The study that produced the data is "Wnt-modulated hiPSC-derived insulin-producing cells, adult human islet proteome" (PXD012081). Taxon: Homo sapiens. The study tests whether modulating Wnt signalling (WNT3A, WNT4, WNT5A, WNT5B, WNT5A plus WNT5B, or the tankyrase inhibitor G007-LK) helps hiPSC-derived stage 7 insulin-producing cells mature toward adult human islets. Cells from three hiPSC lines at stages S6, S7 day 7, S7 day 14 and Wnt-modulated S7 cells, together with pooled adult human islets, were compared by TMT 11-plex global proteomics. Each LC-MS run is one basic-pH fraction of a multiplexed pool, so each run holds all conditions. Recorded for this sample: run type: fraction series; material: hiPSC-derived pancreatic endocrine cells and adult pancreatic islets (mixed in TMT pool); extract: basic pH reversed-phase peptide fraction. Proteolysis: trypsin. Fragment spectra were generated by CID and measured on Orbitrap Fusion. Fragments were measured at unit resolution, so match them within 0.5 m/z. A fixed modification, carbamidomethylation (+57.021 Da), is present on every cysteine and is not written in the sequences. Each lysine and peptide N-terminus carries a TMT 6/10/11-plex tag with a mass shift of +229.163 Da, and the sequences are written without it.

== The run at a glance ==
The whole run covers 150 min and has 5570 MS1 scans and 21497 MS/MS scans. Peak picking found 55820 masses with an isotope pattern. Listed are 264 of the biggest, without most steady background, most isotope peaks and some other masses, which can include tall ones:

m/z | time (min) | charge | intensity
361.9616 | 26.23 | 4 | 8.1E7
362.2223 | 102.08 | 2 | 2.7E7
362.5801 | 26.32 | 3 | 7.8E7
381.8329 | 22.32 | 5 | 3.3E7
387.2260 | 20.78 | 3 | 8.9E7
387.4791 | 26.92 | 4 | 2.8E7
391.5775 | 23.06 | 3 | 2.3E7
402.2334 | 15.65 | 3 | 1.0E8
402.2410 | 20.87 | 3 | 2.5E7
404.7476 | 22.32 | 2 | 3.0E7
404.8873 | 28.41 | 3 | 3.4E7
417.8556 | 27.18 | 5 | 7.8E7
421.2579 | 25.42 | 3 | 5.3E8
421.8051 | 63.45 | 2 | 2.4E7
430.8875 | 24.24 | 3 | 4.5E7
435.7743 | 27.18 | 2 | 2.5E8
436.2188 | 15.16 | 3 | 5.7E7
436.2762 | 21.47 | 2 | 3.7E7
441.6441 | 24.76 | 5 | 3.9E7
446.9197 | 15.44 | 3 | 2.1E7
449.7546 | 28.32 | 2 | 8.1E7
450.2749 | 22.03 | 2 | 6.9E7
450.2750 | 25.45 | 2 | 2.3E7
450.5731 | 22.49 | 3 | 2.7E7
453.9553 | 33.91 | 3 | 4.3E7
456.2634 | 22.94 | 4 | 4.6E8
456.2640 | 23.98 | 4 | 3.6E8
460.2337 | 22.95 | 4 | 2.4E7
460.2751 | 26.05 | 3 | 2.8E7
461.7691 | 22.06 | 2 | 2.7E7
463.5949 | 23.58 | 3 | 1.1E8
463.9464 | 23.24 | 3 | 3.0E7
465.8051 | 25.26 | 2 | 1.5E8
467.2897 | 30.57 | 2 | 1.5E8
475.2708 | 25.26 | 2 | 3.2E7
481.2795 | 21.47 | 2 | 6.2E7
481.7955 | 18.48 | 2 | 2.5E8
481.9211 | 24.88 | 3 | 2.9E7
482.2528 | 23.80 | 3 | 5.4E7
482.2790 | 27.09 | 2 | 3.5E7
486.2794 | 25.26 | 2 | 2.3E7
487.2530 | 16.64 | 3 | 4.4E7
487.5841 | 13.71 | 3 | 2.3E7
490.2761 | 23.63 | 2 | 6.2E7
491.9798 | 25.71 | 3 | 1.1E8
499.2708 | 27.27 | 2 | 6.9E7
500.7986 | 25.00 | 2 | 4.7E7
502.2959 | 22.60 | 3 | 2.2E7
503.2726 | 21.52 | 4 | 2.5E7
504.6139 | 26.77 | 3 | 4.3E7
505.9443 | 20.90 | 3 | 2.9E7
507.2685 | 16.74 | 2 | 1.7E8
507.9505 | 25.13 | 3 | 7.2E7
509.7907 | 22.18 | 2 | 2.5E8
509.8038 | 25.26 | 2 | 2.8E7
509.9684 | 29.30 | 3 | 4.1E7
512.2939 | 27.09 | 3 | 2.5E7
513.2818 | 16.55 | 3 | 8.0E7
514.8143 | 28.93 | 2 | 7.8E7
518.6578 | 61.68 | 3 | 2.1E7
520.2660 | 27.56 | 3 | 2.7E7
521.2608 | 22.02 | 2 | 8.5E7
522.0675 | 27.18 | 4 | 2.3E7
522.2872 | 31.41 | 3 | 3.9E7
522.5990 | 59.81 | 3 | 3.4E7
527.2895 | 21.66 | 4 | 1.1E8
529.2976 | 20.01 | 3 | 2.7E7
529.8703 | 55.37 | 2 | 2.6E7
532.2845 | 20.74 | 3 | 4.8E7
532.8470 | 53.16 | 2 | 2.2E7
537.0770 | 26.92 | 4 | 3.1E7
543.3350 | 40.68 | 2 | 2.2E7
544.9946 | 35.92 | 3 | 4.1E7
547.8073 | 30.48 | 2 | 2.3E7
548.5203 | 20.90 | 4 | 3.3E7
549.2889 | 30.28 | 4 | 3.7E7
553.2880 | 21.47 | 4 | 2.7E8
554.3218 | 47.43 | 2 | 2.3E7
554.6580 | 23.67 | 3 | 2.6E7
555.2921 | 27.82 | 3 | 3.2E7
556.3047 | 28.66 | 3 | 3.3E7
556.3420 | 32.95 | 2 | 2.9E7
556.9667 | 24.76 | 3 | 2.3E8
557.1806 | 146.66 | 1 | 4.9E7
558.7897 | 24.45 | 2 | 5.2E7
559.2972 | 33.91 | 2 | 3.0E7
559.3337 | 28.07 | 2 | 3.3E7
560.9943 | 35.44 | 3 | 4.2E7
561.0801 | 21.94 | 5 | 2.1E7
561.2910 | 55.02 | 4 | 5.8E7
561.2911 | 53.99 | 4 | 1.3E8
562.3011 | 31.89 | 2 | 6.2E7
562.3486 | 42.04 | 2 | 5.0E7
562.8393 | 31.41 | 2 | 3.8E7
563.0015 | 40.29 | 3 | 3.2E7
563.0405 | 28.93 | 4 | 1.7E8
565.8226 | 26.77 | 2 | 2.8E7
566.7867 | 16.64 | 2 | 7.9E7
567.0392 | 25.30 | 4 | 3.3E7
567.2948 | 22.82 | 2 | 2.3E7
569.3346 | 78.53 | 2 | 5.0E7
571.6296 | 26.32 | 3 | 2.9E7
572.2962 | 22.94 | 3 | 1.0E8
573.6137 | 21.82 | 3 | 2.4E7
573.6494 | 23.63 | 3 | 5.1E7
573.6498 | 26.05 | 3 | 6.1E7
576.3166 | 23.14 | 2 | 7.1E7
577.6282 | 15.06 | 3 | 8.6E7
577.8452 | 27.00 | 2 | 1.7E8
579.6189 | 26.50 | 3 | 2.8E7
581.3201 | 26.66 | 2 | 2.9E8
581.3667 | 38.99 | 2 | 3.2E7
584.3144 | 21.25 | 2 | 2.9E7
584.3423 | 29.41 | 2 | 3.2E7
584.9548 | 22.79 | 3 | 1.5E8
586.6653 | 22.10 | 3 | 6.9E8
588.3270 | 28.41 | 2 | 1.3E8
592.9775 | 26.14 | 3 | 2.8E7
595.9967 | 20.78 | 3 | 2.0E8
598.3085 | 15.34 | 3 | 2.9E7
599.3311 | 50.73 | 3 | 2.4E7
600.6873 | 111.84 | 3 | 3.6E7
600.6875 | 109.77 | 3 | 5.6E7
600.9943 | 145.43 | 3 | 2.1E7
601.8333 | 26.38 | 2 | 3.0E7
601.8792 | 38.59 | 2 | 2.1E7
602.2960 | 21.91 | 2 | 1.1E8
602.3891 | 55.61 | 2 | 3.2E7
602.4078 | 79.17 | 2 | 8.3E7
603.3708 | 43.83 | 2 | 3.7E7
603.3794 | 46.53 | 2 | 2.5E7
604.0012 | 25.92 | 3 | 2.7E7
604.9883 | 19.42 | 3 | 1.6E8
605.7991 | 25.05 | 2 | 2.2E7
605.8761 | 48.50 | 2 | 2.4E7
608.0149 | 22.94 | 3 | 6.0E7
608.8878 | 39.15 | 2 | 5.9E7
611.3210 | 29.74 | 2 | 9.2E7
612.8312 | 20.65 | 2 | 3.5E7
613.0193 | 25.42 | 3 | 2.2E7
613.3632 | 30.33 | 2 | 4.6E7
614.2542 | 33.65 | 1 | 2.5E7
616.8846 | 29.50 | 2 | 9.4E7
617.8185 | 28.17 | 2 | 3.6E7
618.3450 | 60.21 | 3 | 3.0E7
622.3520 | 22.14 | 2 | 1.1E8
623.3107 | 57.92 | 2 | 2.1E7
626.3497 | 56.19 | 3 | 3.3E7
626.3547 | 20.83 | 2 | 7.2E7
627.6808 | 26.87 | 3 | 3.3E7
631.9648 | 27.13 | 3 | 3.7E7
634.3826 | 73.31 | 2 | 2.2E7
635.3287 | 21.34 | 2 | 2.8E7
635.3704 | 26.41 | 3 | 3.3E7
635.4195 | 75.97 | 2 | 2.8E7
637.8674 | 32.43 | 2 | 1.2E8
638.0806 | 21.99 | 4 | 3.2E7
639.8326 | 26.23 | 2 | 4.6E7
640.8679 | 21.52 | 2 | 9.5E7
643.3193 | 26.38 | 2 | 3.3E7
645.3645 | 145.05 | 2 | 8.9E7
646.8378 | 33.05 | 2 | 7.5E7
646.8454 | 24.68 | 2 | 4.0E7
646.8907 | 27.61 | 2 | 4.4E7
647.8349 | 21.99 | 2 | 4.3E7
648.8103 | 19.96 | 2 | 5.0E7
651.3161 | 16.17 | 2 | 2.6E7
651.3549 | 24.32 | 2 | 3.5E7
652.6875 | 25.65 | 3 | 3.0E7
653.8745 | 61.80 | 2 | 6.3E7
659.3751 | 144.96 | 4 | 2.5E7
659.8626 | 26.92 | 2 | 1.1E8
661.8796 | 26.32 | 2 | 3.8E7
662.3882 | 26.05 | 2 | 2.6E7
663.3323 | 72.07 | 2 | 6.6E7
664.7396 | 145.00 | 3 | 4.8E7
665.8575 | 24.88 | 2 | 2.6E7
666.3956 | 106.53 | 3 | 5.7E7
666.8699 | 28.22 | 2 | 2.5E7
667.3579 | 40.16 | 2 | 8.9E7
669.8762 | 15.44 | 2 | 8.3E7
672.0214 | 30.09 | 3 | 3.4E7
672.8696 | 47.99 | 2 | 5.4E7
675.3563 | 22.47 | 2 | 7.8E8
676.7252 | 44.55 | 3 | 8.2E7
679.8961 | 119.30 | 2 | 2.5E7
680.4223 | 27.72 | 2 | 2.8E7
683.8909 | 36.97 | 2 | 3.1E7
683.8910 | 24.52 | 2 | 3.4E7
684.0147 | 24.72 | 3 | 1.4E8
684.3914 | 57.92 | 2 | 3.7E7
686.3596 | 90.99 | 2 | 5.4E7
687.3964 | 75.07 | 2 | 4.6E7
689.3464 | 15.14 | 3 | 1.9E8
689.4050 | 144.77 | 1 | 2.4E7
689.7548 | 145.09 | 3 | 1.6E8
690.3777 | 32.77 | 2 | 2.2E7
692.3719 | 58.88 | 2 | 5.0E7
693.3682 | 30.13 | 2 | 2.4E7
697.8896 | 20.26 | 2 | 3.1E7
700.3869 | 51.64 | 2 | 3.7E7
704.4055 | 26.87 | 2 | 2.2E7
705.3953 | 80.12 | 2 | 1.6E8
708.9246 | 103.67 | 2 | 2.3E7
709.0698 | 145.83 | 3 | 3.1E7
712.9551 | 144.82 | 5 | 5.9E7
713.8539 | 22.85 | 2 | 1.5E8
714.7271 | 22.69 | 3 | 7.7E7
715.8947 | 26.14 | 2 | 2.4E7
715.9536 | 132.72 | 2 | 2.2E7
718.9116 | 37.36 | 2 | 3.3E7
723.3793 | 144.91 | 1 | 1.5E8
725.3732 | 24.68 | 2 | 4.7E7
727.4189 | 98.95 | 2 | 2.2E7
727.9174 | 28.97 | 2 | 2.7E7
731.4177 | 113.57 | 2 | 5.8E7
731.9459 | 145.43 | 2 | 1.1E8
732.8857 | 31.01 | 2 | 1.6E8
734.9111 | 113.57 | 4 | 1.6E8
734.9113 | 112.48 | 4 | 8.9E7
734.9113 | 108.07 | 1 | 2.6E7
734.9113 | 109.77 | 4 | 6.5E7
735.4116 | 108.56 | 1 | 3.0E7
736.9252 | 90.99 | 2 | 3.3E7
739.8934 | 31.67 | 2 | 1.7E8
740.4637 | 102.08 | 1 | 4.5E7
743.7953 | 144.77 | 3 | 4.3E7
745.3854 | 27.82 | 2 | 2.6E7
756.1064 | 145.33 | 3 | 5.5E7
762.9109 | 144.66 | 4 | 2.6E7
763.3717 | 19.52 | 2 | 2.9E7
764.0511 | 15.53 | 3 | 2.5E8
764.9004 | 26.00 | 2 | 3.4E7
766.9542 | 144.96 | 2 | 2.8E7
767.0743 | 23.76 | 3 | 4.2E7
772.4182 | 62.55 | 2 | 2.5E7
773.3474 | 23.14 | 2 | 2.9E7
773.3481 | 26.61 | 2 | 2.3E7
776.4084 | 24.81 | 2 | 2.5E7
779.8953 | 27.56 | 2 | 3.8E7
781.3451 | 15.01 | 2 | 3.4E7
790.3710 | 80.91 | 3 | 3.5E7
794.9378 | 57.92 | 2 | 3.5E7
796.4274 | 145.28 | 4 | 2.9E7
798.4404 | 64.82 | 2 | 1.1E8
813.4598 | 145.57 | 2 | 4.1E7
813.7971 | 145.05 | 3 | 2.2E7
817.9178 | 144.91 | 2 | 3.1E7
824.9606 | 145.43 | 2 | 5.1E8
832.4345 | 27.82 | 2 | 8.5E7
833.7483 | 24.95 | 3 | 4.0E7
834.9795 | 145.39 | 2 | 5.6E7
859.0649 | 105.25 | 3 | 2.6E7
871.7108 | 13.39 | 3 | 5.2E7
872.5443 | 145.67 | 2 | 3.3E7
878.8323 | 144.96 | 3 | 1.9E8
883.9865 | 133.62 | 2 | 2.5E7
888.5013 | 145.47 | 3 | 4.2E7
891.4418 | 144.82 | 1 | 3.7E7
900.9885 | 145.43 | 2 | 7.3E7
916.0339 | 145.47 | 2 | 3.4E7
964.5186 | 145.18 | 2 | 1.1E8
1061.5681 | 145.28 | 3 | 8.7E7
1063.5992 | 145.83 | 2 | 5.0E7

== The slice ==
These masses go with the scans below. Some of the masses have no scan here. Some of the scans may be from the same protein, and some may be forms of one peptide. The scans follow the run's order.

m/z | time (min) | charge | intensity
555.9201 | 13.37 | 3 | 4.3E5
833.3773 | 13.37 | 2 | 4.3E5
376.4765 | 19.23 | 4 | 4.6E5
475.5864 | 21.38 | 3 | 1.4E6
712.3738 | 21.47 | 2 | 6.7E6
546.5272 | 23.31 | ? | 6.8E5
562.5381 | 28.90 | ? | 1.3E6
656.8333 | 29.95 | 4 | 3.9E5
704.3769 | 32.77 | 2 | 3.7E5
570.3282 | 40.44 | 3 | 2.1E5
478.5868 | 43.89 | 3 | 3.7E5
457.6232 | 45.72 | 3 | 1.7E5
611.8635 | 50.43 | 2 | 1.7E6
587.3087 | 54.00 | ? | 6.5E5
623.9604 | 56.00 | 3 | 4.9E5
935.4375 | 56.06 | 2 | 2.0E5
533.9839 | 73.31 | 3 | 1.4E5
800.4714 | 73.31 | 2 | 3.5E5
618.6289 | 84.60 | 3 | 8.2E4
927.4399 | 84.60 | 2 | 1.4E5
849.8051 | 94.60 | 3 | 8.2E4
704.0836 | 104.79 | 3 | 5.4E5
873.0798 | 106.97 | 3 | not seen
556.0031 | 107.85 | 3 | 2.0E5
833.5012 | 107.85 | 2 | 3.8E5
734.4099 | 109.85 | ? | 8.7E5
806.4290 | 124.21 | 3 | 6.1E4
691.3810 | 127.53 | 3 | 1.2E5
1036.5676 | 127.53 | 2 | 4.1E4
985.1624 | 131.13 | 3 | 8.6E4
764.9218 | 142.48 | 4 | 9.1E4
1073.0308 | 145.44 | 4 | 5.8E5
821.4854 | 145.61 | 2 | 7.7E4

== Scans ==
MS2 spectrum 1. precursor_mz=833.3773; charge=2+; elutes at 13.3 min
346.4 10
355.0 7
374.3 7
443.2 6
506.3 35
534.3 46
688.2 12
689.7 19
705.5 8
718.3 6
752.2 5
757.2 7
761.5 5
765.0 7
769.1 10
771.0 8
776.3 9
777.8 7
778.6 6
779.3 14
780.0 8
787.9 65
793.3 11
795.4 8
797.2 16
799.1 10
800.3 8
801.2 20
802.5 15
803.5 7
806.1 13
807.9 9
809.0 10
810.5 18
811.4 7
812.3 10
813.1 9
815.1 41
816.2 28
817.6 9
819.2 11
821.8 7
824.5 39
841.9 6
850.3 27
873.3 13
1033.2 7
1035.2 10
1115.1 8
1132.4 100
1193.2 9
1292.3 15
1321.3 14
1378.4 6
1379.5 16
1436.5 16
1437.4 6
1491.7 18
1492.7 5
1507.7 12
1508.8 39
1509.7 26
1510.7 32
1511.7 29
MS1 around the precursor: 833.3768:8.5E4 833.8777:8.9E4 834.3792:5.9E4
Annotation:
793.3	y6
850.3	y7
1035.2	y9
1132.4	y10
1292.3	y11
1379.5	y12
374.3	b2
534.3	b3
688.2	b5
873.3	b7
1033.2	b8
1193.2	b9
1321.3	b10
1378.4	b11
1491.7	b12
799.1	b6-NH3
506.3	a3
824.5	precursor-H2O 2+
1492.7	b12 isotope
Match: GSCPGQGCCQGLR
Match probability: 99%

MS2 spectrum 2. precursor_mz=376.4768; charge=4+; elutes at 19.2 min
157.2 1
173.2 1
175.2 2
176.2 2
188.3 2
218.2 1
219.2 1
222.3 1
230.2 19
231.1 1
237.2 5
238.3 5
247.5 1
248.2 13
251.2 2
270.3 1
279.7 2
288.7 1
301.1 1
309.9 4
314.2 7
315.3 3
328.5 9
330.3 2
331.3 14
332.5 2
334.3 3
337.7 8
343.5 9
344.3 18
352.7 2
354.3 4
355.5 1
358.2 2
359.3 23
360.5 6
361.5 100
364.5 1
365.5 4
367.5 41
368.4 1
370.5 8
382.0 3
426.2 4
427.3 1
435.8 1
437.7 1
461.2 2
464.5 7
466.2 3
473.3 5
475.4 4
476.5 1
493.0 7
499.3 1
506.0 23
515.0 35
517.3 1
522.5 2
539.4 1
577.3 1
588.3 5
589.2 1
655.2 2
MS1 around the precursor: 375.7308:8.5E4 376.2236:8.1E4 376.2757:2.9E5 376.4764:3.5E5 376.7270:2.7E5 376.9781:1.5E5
Annotation:
475.4	y2
238.3	y2 2+
251.2	b2 2+
515.0	b7 2+
359.3	y1-NH3
506.0	b7-H2O 2+
473.3	a2
588.3	a3
344.3	b4 2+ or y4 2+
476.5	y2 isotope
Match: DRDAEIVVK
Match probability: 25%
Could also be: anything else (confidence 75%)

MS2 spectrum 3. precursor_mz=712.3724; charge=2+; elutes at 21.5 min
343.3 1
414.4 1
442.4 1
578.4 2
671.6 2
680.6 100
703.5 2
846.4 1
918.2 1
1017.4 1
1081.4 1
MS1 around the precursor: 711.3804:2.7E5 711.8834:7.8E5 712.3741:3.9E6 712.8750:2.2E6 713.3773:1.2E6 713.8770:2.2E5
Annotation:
578.4	y5
343.3	b1
442.4	b2
846.4	b6
414.4	a2
703.5	precursor-H2O 2+
Match: LVM(ox)AGETTNSR
Match probability: 90%

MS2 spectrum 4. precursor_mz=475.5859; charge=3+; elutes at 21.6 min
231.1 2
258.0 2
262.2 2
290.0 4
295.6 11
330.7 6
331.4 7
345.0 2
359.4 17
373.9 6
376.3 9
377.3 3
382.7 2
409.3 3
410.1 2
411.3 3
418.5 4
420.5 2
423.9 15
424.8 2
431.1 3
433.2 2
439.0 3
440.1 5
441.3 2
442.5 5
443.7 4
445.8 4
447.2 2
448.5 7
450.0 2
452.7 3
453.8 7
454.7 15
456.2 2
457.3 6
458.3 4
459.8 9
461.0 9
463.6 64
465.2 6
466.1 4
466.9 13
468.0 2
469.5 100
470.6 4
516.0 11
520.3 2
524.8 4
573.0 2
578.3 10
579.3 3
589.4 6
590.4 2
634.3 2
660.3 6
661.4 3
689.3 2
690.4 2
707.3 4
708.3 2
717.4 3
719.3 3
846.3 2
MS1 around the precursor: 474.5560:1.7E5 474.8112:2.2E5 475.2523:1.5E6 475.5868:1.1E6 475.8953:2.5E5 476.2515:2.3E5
Annotation:
376.3	y3
578.3	y5
707.3	y6
442.5	b2
589.4	b3
295.6	b3 2+
660.3	b4
717.4	b5
359.4	b5 2+
423.9	b6 2+
516.0	b8-H2O 2+
469.5	precursor-H2O 3+
579.3	y5 isotope
590.4	b3 isotope
661.4	b4 isotope
708.3	y6 isotope
Match: LVM(ox)AGETTNSR via the M+1 peak
Match probability: 99%

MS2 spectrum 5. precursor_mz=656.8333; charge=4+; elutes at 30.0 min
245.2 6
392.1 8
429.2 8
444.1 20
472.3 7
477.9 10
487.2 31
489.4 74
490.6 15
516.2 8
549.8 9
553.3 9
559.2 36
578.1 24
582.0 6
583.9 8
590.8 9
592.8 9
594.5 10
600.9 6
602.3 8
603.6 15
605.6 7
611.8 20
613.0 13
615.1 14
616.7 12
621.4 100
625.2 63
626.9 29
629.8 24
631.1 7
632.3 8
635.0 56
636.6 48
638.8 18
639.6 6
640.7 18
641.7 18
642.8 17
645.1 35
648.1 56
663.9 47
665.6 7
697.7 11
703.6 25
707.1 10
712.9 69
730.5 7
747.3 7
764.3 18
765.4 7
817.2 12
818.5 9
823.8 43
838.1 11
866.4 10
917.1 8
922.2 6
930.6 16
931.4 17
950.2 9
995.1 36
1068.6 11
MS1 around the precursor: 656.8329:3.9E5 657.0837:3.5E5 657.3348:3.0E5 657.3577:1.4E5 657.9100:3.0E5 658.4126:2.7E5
Annotation:
392.1	y3
489.4	y4
245.2	y4 2+
636.6	y5
583.9	y10 2+
712.9	y12 2+
602.3	b3
730.5	b4
600.9	b6 2+
665.6	b7 2+
516.2	b9 3+
838.1	b10 2+
559.2	b10 3+
931.4	b12 2+
621.4	b12 3+
995.1	b13 2+
663.9	b13 3+
1068.6	b14 2+
472.3	y4-NH3
922.2	b12-H2O 2+
764.3	y6 or b16 3+
490.6	y4 isotope
Match: RSEQLKEESEGEQFPGCR
Match probability: 99%

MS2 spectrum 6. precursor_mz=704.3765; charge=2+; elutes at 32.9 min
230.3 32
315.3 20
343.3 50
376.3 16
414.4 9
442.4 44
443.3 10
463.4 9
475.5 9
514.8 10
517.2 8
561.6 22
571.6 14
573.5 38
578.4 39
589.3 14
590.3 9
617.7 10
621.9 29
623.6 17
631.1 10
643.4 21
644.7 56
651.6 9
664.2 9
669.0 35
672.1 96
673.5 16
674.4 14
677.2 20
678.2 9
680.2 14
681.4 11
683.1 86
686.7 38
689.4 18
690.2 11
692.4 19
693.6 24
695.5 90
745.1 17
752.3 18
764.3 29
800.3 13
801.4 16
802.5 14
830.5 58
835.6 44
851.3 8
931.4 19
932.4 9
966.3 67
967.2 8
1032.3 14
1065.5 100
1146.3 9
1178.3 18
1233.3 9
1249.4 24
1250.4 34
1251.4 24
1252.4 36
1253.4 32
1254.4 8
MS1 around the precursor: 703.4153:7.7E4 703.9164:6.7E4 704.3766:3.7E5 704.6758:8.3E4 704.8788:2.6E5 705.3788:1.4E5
Against scan 3, this peptide measures about 15.99 Da lighter. Recurring here: scan 3's b1, b2 and y5. Moved by the same mass: that scan's b6 to 830.5.
Annotation:
376.3	y3
578.4	y5
764.3	y7
835.6	y8
1065.5	y10
343.3	b1
442.4	b2
573.5	b3
644.7	b4
830.5	b6
689.4	y6-H2O
315.3	a1
414.4	a2
673.5	a5
695.5	precursor-H2O 2+
443.3	b2 isotope
Match: LVMAGETTNSR
Match probability: 99%

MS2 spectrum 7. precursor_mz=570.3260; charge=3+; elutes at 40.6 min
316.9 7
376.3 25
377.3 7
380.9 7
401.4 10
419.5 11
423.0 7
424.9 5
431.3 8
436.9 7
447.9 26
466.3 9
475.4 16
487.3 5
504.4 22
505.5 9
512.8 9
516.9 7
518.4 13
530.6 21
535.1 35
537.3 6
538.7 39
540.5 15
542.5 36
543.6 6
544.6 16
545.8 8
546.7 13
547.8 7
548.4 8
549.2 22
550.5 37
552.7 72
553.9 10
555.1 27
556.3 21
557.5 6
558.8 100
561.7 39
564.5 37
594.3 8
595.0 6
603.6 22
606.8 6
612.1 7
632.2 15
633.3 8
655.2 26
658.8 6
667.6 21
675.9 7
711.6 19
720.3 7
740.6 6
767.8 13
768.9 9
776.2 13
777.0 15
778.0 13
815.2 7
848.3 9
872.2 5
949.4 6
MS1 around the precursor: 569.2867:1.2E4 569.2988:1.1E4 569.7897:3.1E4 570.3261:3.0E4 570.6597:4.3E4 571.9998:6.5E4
Annotation:
376.3	y1
504.4	y2
632.2	y3
431.3	y5 2+
424.9	b5 2+
475.4	b6 2+
603.6	b8 2+
667.6	b9 2+
466.3	b6-H2O 2+
530.6	b7-H2O 2+
564.5	precursor-H2O 3+
377.3	y1 isotope
505.5	y2 isotope
633.3	y3 isotope
Match: VLDYQTQQQK
Match probability: 90%

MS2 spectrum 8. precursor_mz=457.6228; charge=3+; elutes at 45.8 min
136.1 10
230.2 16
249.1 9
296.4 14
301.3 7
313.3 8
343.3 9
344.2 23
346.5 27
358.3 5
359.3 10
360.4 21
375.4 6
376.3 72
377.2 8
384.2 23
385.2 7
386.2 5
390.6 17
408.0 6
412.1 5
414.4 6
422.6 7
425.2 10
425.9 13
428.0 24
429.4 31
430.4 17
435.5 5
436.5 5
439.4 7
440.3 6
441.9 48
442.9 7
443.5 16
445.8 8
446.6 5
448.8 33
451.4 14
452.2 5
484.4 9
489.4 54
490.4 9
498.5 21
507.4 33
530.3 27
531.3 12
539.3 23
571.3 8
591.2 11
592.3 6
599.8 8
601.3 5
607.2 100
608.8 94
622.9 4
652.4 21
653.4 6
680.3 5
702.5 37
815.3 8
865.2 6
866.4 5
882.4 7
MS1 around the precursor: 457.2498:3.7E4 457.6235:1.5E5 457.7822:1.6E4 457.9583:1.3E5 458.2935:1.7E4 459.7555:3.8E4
Annotation:
376.3	y1
489.4	y2
652.4	y3
360.4	b4 2+
882.4	b5
441.9	b5 2+
498.5	b6 2+
359.3	y1-NH3
539.3	b3-NH3
136.1	immonium Y
377.2	y1 isotope
490.4	y2 isotope
653.4	y3 isotope
Match: RGLYYLK
Match probability: 99%

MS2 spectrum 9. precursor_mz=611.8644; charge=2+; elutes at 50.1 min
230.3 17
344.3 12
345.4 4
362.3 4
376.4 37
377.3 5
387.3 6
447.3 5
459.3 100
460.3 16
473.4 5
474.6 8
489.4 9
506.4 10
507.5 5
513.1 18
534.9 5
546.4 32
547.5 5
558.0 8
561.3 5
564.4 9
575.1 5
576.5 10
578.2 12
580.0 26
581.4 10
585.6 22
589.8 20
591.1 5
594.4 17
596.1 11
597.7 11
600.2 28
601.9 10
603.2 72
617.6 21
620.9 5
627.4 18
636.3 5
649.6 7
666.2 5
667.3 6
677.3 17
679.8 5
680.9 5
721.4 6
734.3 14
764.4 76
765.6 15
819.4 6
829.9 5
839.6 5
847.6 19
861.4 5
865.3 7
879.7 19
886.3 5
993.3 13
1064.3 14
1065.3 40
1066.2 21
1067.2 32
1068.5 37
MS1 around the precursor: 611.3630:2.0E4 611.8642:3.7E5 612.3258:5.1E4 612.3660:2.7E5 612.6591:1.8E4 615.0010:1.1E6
Annotation:
376.4	y1
489.4	y2
546.4	y3
617.6	y4
764.4	y5
879.7	y6
344.3	b1
459.3	b2
677.3	b4
734.3	b5
847.6	b6
603.2	precursor-H2O 2+
377.3	y1 isotope
460.3	b2 isotope
547.5	y3 isotope
765.6	y5 isotope
Match: NDFAGLK
Match probability: 99%

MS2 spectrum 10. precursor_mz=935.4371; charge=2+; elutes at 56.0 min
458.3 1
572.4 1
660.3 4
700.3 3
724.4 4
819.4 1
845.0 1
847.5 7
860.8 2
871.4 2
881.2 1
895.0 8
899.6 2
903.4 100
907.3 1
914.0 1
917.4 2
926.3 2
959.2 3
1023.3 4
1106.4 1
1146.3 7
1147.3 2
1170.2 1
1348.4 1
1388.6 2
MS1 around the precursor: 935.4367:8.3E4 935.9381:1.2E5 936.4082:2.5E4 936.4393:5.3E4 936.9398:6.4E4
Annotation:
724.4	y5
1023.3	y8
700.3	b4
847.5	b5
1146.3	b8
1388.6	b10
1147.3	b8 isotope
Match: EVNQFPSDIECM(ox)R
Match probability: 90%

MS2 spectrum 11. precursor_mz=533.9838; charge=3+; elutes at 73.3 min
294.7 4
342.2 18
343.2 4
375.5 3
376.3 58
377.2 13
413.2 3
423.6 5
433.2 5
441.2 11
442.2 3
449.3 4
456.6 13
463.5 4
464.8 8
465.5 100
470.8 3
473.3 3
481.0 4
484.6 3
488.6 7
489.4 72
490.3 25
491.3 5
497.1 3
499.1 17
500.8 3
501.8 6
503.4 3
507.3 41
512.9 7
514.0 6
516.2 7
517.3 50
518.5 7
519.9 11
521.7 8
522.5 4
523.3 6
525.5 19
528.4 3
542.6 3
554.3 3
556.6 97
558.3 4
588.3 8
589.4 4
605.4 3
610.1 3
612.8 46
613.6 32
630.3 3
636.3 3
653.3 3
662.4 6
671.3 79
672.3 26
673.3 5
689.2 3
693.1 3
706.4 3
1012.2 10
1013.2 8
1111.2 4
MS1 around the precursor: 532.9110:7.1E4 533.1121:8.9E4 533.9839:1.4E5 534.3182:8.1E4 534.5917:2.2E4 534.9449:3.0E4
Annotation:
376.3	y1
489.4	y2
588.3	y3
465.5	y6 2+
521.7	y7 2+
558.3	b3
671.3	b4
1012.2	b7
556.6	b8 2+
612.8	b9 2+
653.3	b4-H2O
456.6	y6-H2O 2+ or y6-NH3 2+
377.2	y1 isotope
490.3	y2 isotope
672.3	b4 isotope
1013.2	b7 isotope
Match: QEAIPDEVIK
Match probability: 99%

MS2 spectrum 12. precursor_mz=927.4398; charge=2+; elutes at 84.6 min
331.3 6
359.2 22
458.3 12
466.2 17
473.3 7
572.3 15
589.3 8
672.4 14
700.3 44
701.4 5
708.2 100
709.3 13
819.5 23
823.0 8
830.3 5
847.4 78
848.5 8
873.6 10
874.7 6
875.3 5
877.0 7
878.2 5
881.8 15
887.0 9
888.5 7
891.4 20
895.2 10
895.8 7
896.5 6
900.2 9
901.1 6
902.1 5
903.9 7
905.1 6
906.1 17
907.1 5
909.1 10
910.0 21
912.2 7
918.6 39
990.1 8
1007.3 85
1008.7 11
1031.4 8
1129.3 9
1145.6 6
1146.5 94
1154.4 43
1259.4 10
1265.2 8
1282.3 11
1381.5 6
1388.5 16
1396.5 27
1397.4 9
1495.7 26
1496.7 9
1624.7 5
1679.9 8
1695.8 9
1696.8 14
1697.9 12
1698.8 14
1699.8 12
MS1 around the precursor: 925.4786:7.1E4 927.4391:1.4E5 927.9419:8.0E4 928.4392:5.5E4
Compared with scan 10, the neutral mass is about 15.99 Da lighter. Shared peaks include scan 10's b4, b5, b8 and b10. Shifted by that mass: scan 10's y5 to 708.2, y8 to 1007.3.
Annotation:
466.2	y3
708.2	y5
1007.3	y8
1154.4	y9
1282.3	y10
1396.5	y11
1495.7	y12
359.2	b1
458.3	b2
572.3	b3
700.3	b4
847.4	b5
1031.4	b7
1146.5	b8
1259.4	b9
1388.5	b10
1679.9	b12
830.3	b5-NH3
331.3	a1
672.4	a4
819.5	a5
918.6	precursor-H2O 2+
701.4	b4 isotope
709.3	y5 isotope
848.5	b5 isotope
1397.4	y11 isotope
1496.7	y12 isotope
Match: EVNQFPSDIECMR
Match probability: 99%

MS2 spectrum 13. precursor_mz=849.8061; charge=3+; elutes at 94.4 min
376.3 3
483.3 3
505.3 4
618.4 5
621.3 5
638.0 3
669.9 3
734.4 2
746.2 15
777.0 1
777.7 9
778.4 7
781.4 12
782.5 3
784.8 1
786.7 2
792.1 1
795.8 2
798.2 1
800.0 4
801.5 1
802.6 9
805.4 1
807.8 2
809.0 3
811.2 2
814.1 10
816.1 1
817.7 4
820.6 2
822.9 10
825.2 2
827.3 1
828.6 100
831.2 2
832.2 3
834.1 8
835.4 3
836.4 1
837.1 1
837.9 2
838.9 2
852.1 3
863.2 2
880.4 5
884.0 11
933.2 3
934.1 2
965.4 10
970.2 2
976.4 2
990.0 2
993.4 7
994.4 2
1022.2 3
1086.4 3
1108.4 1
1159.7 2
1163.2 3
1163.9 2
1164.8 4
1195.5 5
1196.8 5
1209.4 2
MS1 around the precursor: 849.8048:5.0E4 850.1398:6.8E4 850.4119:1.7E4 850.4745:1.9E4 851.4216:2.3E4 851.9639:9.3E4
Annotation:
376.3	y1
505.3	y2
618.4	y3
781.4	y4
880.4	y5
483.3	b4 2+
777.7	b9 2+
884.0	b11 2+
1022.2	b13 2+
1086.4	b14 2+
965.4	b4 or b12 2+
782.5	y4 isotope
Match: SYQKPM(ox)ETDLVYIEK
Match probability: 99%

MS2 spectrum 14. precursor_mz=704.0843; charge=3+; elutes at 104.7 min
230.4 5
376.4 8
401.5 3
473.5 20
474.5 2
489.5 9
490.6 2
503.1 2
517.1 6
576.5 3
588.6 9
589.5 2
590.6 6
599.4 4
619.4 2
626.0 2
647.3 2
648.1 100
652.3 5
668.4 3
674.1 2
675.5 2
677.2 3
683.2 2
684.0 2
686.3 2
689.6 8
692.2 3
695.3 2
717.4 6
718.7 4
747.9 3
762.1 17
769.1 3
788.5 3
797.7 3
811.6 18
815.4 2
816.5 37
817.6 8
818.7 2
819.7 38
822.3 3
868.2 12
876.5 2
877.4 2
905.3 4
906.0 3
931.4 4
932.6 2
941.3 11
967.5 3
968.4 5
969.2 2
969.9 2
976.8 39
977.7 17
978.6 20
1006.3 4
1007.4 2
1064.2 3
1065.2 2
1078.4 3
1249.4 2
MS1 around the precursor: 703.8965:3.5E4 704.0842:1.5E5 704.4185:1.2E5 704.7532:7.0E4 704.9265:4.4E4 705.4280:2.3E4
Annotation:
376.4	y1
489.5	y2
588.6	y3
717.4	y4
816.5	y5
718.7	y8 2+
769.1	y9 2+
819.7	y10 2+
877.4	y11 2+
473.5	b3
675.5	b5
517.1	b6 2+
590.6	b7 2+
648.1	b8 2+
762.1	b10 2+
811.6	b11 2+
868.2	b12 2+ or y11-H2O 2+
474.5	b3 isotope
490.6	y2 isotope
589.5	y3 isotope
817.6	y5 isotope
Match: AGDTTKFDVEVLK
Match probability: 99%

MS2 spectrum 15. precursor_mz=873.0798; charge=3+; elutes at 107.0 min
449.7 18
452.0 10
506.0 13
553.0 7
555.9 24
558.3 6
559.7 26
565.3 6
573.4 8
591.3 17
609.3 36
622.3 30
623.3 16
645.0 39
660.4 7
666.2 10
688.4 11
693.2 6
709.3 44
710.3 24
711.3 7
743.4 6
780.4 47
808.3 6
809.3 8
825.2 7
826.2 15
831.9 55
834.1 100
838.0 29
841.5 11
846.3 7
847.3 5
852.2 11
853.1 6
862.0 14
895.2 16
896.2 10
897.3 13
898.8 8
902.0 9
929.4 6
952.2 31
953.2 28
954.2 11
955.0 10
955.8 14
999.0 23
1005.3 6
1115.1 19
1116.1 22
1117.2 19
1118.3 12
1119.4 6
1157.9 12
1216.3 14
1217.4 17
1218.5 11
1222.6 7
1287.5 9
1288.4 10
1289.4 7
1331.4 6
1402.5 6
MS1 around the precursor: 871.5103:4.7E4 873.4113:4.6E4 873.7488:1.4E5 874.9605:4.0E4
Annotation:
565.3	y4
709.3	y6
895.2	y7
952.2	y8
1115.1	y9
666.2	y11 2+
573.4	b3
660.4	b4
1216.3	b9
1287.5	b10
862.0	b14 2+
1157.9	b19 2+
622.3	y10 2+ or y5
710.3	y6 isotope
896.2	y7 isotope
Match: LTESP(ox)CALVASQYGWSGNM(ox)ER
Match probability: 70%
Could also be: anything else (confidence 30%)

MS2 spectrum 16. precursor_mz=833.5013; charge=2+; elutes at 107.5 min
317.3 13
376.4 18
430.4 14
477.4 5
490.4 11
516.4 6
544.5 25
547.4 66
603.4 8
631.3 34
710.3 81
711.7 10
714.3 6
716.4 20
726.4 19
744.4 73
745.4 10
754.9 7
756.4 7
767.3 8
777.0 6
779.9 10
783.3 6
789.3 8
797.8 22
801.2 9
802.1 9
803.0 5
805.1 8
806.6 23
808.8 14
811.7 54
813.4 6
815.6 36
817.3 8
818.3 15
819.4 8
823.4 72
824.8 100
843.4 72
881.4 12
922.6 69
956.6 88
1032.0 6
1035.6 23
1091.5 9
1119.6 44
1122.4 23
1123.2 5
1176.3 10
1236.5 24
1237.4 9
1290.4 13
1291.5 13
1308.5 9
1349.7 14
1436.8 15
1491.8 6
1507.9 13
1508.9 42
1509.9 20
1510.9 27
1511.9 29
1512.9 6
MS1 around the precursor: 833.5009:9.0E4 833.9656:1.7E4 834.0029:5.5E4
Annotation:
376.4	y1
490.4	y2
547.4	y3
710.3	y4
823.4	y5
922.6	y6
1035.6	y7
1236.5	y9
1349.7	y10
317.3	b1
430.4	b2
544.5	b3
631.3	b4
744.4	b5
843.4	b6
956.6	b7
1119.6	b8
726.4	b5-H2O
516.4	a3
603.4	a4
716.4	a5
824.8	precursor-H2O 2+
745.4	b5 isotope
1237.4	y9 isotope
Match: SLNSLVLYGNK
Match probability: 99%

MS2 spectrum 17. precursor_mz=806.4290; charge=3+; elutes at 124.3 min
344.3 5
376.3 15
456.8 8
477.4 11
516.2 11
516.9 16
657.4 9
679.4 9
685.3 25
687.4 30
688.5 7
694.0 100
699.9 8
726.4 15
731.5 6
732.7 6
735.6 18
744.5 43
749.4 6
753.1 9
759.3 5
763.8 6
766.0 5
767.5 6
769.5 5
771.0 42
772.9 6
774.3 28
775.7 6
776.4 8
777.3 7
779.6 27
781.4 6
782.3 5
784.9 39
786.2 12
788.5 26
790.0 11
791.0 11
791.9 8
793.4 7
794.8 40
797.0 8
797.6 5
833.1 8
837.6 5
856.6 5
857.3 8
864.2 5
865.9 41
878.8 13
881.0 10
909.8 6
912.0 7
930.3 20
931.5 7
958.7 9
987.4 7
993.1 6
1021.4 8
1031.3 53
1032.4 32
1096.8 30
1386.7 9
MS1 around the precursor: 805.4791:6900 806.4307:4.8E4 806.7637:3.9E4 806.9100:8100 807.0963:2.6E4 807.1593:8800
Annotation:
376.3	y1
477.4	y2
687.4	y4
344.3	y4 2+
774.3	y5
1386.7	y11
694.0	y11 2+
744.5	y12 2+
837.6	y13 2+
881.0	y14 2+
657.4	b4
930.3	b6
1031.3	b7
865.9	b14 2+
1021.4	b17 2+
735.6	y12-H2O 2+
726.4	b5-H2O
516.2	a3 or b7 2+
685.3	y11-NH3 2+ or y11-H2O 2+
688.5	y4 isotope
1032.4	b7 isotope
Match: SVQLSWTPGDDNNSPITK
Match probability: 90%

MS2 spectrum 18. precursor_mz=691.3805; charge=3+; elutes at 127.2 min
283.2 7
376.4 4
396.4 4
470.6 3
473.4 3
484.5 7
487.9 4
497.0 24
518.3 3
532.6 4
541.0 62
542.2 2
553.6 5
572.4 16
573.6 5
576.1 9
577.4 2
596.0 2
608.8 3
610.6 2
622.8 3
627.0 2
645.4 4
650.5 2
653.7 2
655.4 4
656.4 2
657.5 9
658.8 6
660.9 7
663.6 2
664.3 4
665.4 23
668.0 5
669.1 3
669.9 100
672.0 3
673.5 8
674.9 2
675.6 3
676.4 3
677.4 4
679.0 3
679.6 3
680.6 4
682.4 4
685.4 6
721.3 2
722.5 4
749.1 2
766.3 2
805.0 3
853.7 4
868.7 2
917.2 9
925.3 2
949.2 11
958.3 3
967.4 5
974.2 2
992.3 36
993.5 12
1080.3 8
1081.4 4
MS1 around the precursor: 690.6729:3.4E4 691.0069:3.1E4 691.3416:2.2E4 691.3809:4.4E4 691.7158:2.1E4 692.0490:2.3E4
Annotation:
518.3	y4
665.4	y5
766.3	y6
992.3	y8
497.0	y8 2+
572.4	b4
967.4	b8
1080.3	b9
541.0	b9 2+
949.2	b16 2+
657.5	a5
993.5	y8 isotope
1081.4	b9 isotope
Match: GLTAIPANLPETM(ox)TEIR
Match probability: 99%

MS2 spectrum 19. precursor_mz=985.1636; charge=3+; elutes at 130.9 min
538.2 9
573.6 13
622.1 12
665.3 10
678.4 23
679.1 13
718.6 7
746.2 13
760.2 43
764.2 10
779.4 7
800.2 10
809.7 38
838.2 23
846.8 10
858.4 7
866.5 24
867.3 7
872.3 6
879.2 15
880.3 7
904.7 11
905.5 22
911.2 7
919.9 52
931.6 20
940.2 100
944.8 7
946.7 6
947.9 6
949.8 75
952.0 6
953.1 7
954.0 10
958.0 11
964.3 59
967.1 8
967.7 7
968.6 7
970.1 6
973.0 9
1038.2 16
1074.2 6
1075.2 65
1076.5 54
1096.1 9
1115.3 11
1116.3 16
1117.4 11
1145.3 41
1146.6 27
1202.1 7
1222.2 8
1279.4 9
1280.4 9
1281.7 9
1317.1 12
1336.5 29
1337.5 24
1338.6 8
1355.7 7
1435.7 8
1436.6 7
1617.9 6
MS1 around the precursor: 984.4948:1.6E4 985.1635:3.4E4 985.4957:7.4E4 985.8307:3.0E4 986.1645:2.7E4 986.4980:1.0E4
Annotation:
665.3	y6
764.2	y7
879.2	y8
1075.2	y10
1222.2	y11
1279.4	y12
1336.5	y13
1435.7	y14
718.6	y14 2+
904.7	y17 2+
858.4	b5
1074.2	b7
573.6	b8 2+
622.1	b9 2+
1355.7	b10
678.4	b10 2+
760.2	b11 2+
1617.9	b12
809.7	b12 2+
838.2	b13 2+
866.5	b14 2+
1038.2	b17 2+
1202.1	b20 2+
1317.1	b23 2+
746.2	y7-H2O
538.2	y10 2+ or b7 2+
800.2	y15 2+ or b12-H2O 2+
940.2	y18 2+ or b15 2+
1145.3	b8 or b19 2+
880.3	y8 isotope
1280.4	y12 isotope
1436.6	y14 isotope
Match: HYTLNSEAPLYVGGM(ox)PVDVNSAAFR
Match probability: 99%

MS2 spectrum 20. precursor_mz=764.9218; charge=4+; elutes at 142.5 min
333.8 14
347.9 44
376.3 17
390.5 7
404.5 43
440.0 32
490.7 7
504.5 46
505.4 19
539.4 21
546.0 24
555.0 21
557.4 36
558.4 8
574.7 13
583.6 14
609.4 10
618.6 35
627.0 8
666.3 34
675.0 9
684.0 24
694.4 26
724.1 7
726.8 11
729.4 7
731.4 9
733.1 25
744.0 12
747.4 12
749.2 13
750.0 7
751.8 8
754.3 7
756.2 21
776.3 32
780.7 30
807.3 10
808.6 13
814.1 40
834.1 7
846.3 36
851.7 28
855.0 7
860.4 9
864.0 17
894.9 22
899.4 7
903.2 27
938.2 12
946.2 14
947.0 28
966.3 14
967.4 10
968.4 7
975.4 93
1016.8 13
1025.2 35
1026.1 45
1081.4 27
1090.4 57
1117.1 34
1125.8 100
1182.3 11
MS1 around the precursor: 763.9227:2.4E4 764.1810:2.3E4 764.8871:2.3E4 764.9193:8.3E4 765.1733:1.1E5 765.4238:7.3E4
Annotation:
376.3	y1
618.6	y3
731.4	y4
609.4	y6 2+
780.7	y9 2+
846.3	y10 2+
903.2	y11 2+
975.4	y13 2+
1090.4	y15 2+
1125.8	y16 2+
1182.3	y17 2+
834.1	y18 3+
557.4	b3
694.4	b4
347.9	b4 2+
404.5	b5 2+
440.0	b6 2+
504.5	b7 2+
555.0	b8 2+
583.6	b9 2+
627.0	b10 2+
684.0	b11 2+
864.0	b14 2+
776.3	b17 3+
814.1	b18 3+
851.7	b19 3+
1016.8	y14-H2O 2+
539.4	b3-H2O
675.0	b11-H2O 2+
855.0	b14-H2O 2+
860.4	y5 or b6-H2O
558.4	b3 isotope
Match: QAQHLAETGSNMNDLKELLEK
Match probability: 99%

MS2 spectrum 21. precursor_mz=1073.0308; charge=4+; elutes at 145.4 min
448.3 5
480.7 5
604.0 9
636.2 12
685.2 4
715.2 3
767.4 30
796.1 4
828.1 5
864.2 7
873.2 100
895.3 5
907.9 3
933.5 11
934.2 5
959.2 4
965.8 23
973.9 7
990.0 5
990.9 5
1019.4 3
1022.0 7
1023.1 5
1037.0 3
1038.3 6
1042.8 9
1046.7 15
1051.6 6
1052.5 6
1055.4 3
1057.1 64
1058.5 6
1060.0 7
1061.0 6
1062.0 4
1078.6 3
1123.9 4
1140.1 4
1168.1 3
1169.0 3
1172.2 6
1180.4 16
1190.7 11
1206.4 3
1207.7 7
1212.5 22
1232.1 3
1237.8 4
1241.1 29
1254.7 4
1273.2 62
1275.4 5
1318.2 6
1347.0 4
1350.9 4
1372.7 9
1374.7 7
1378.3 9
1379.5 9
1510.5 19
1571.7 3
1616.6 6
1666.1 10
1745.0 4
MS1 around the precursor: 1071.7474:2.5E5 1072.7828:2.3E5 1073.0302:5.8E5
Annotation:
767.4	y11 2+
1123.9	y17 2+
1180.4	y18 2+
1318.2	y20 2+
1374.7	y21 2+
1510.5	y24 2+
1616.6	y26 2+
1666.1	y27 2+
636.2	b9 2+
828.1	b13 2+
965.8	b15 2+
1022.0	b16 2+
1078.6	b17 2+
1372.7	b32 3+
873.2	y20-H2O 3+ or y13 2+
Match: IM(ox)RPTDVPDTGLLCDLLWSDPDKDVQGWGEN(deam)DR
Match probability: 30%
Could also be: IM(ox)RPTDVPDTGLLCDLLWSDPDKDVQ(deam)GWGENDR (confidence 10%); IM(ox)RPTDVPDTGLLCDLLWSDPDKDVQGWGENDR via the M+1 peak (confidence 5%); anything else (confidence 55%)

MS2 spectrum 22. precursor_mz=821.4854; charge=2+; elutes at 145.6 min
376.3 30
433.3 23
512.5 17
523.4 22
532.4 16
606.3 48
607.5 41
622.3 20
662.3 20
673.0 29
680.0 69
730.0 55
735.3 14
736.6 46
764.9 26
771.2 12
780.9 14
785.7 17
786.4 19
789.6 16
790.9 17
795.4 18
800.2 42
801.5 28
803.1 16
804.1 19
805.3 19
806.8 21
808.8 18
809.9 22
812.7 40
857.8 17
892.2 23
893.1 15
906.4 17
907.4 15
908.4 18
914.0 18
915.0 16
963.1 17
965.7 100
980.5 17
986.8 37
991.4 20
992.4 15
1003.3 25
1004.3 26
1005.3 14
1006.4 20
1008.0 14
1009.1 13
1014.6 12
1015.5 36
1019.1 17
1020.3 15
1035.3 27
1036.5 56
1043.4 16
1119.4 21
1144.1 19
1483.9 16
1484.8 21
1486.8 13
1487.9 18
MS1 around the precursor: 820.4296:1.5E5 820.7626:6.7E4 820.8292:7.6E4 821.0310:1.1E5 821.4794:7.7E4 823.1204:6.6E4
Annotation:
376.3	y1
523.4	y2
735.3	y4
1006.4	b7
812.7	precursor-H2O 2+
Match: NFEVSTVIFK
Match probability: 90%

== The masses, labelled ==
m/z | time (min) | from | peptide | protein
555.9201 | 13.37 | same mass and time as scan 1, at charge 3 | GSCPGQGCCQGLR | SLIT1
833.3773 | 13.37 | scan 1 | GSCPGQGCCQGLR | SLIT1
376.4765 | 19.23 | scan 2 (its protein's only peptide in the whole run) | DRDAEIVVK (only a guess) | ERBB3, if the peptide is right (rests on one peptide)
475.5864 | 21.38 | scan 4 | LVM(ox)AGETTNSR via the M+1 peak | DNMT1
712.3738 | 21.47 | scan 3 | LVM(ox)AGETTNSR | DNMT1
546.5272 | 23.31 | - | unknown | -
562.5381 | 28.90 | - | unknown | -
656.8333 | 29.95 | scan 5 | RSEQLKEESEGEQFPGCR | SPON1
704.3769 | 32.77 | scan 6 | LVMAGETTNSR | DNMT1
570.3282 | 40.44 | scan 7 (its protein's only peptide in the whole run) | VLDYQTQQQK | ACOX2 (rests on one peptide)
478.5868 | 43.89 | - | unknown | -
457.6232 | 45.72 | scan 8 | RGLYYLK | SKIC3
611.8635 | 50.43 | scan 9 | NDFAGLK | SLIT1
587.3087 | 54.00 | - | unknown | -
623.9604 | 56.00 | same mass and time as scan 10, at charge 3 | EVNQFPSDIECM(ox)R | ANKHD1
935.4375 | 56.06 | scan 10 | EVNQFPSDIECM(ox)R | ANKHD1
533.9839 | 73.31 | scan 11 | QEAIPDEVIK | IDE
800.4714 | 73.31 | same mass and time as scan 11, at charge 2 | QEAIPDEVIK | IDE
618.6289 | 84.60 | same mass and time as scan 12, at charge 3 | EVNQFPSDIECMR | ANKHD1
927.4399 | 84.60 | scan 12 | EVNQFPSDIECMR | ANKHD1
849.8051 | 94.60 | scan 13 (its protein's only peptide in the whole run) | SYQKPM(ox)ETDLVYIEK | WNT7B (rests on one peptide)
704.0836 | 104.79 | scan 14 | AGDTTKFDVEVLK | INF2
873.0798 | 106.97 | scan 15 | LTESP(ox)CALVASQYGWSGNM(ox)ER (uncertain) | HSP90B1, if the peptide is right
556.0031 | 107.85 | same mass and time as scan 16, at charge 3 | SLNSLVLYGNK | SLIT1 (or a close relative)
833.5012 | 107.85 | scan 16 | SLNSLVLYGNK | SLIT1 (or a close relative)
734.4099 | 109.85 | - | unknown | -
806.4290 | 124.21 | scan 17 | SVQLSWTPGDDNNSPITK | NRCAM
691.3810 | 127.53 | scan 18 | GLTAIPANLPETM(ox)TEIR | SLIT1
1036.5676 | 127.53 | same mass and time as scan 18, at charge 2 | GLTAIPANLPETM(ox)TEIR | SLIT1
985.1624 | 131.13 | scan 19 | HYTLNSEAPLYVGGM(ox)PVDVNSAAFR | SLIT1
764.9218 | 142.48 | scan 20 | QAQHLAETGSNMNDLKELLEK | SKIC3
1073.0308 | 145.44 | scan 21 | IM(ox)RPTDVPDTGLLCDLLWSDPDKDVQGWGEN(deam)DR (only a guess) | PPP1CB, if the peptide is right
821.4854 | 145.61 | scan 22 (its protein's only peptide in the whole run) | NFEVSTVIFK | RBL1 (rests on one peptide)

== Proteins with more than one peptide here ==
- Scans 1, 9, 16, 18 and 19: 5 peptides of Slit homolog 1 protein (SLIT1, O75093). These scans cover residues 79-85, 299-315, 358-368, 1276-1300 and 1490-1502 of its 1534 residues. 1 of the peptides could also come from a close relative.
- Scans 8 and 20: 2 peptides of Superkiller complex protein 3 (SKIC3, Q6PGP7). These scans cover residues 570-576 and 789-809 of its 1564 residues.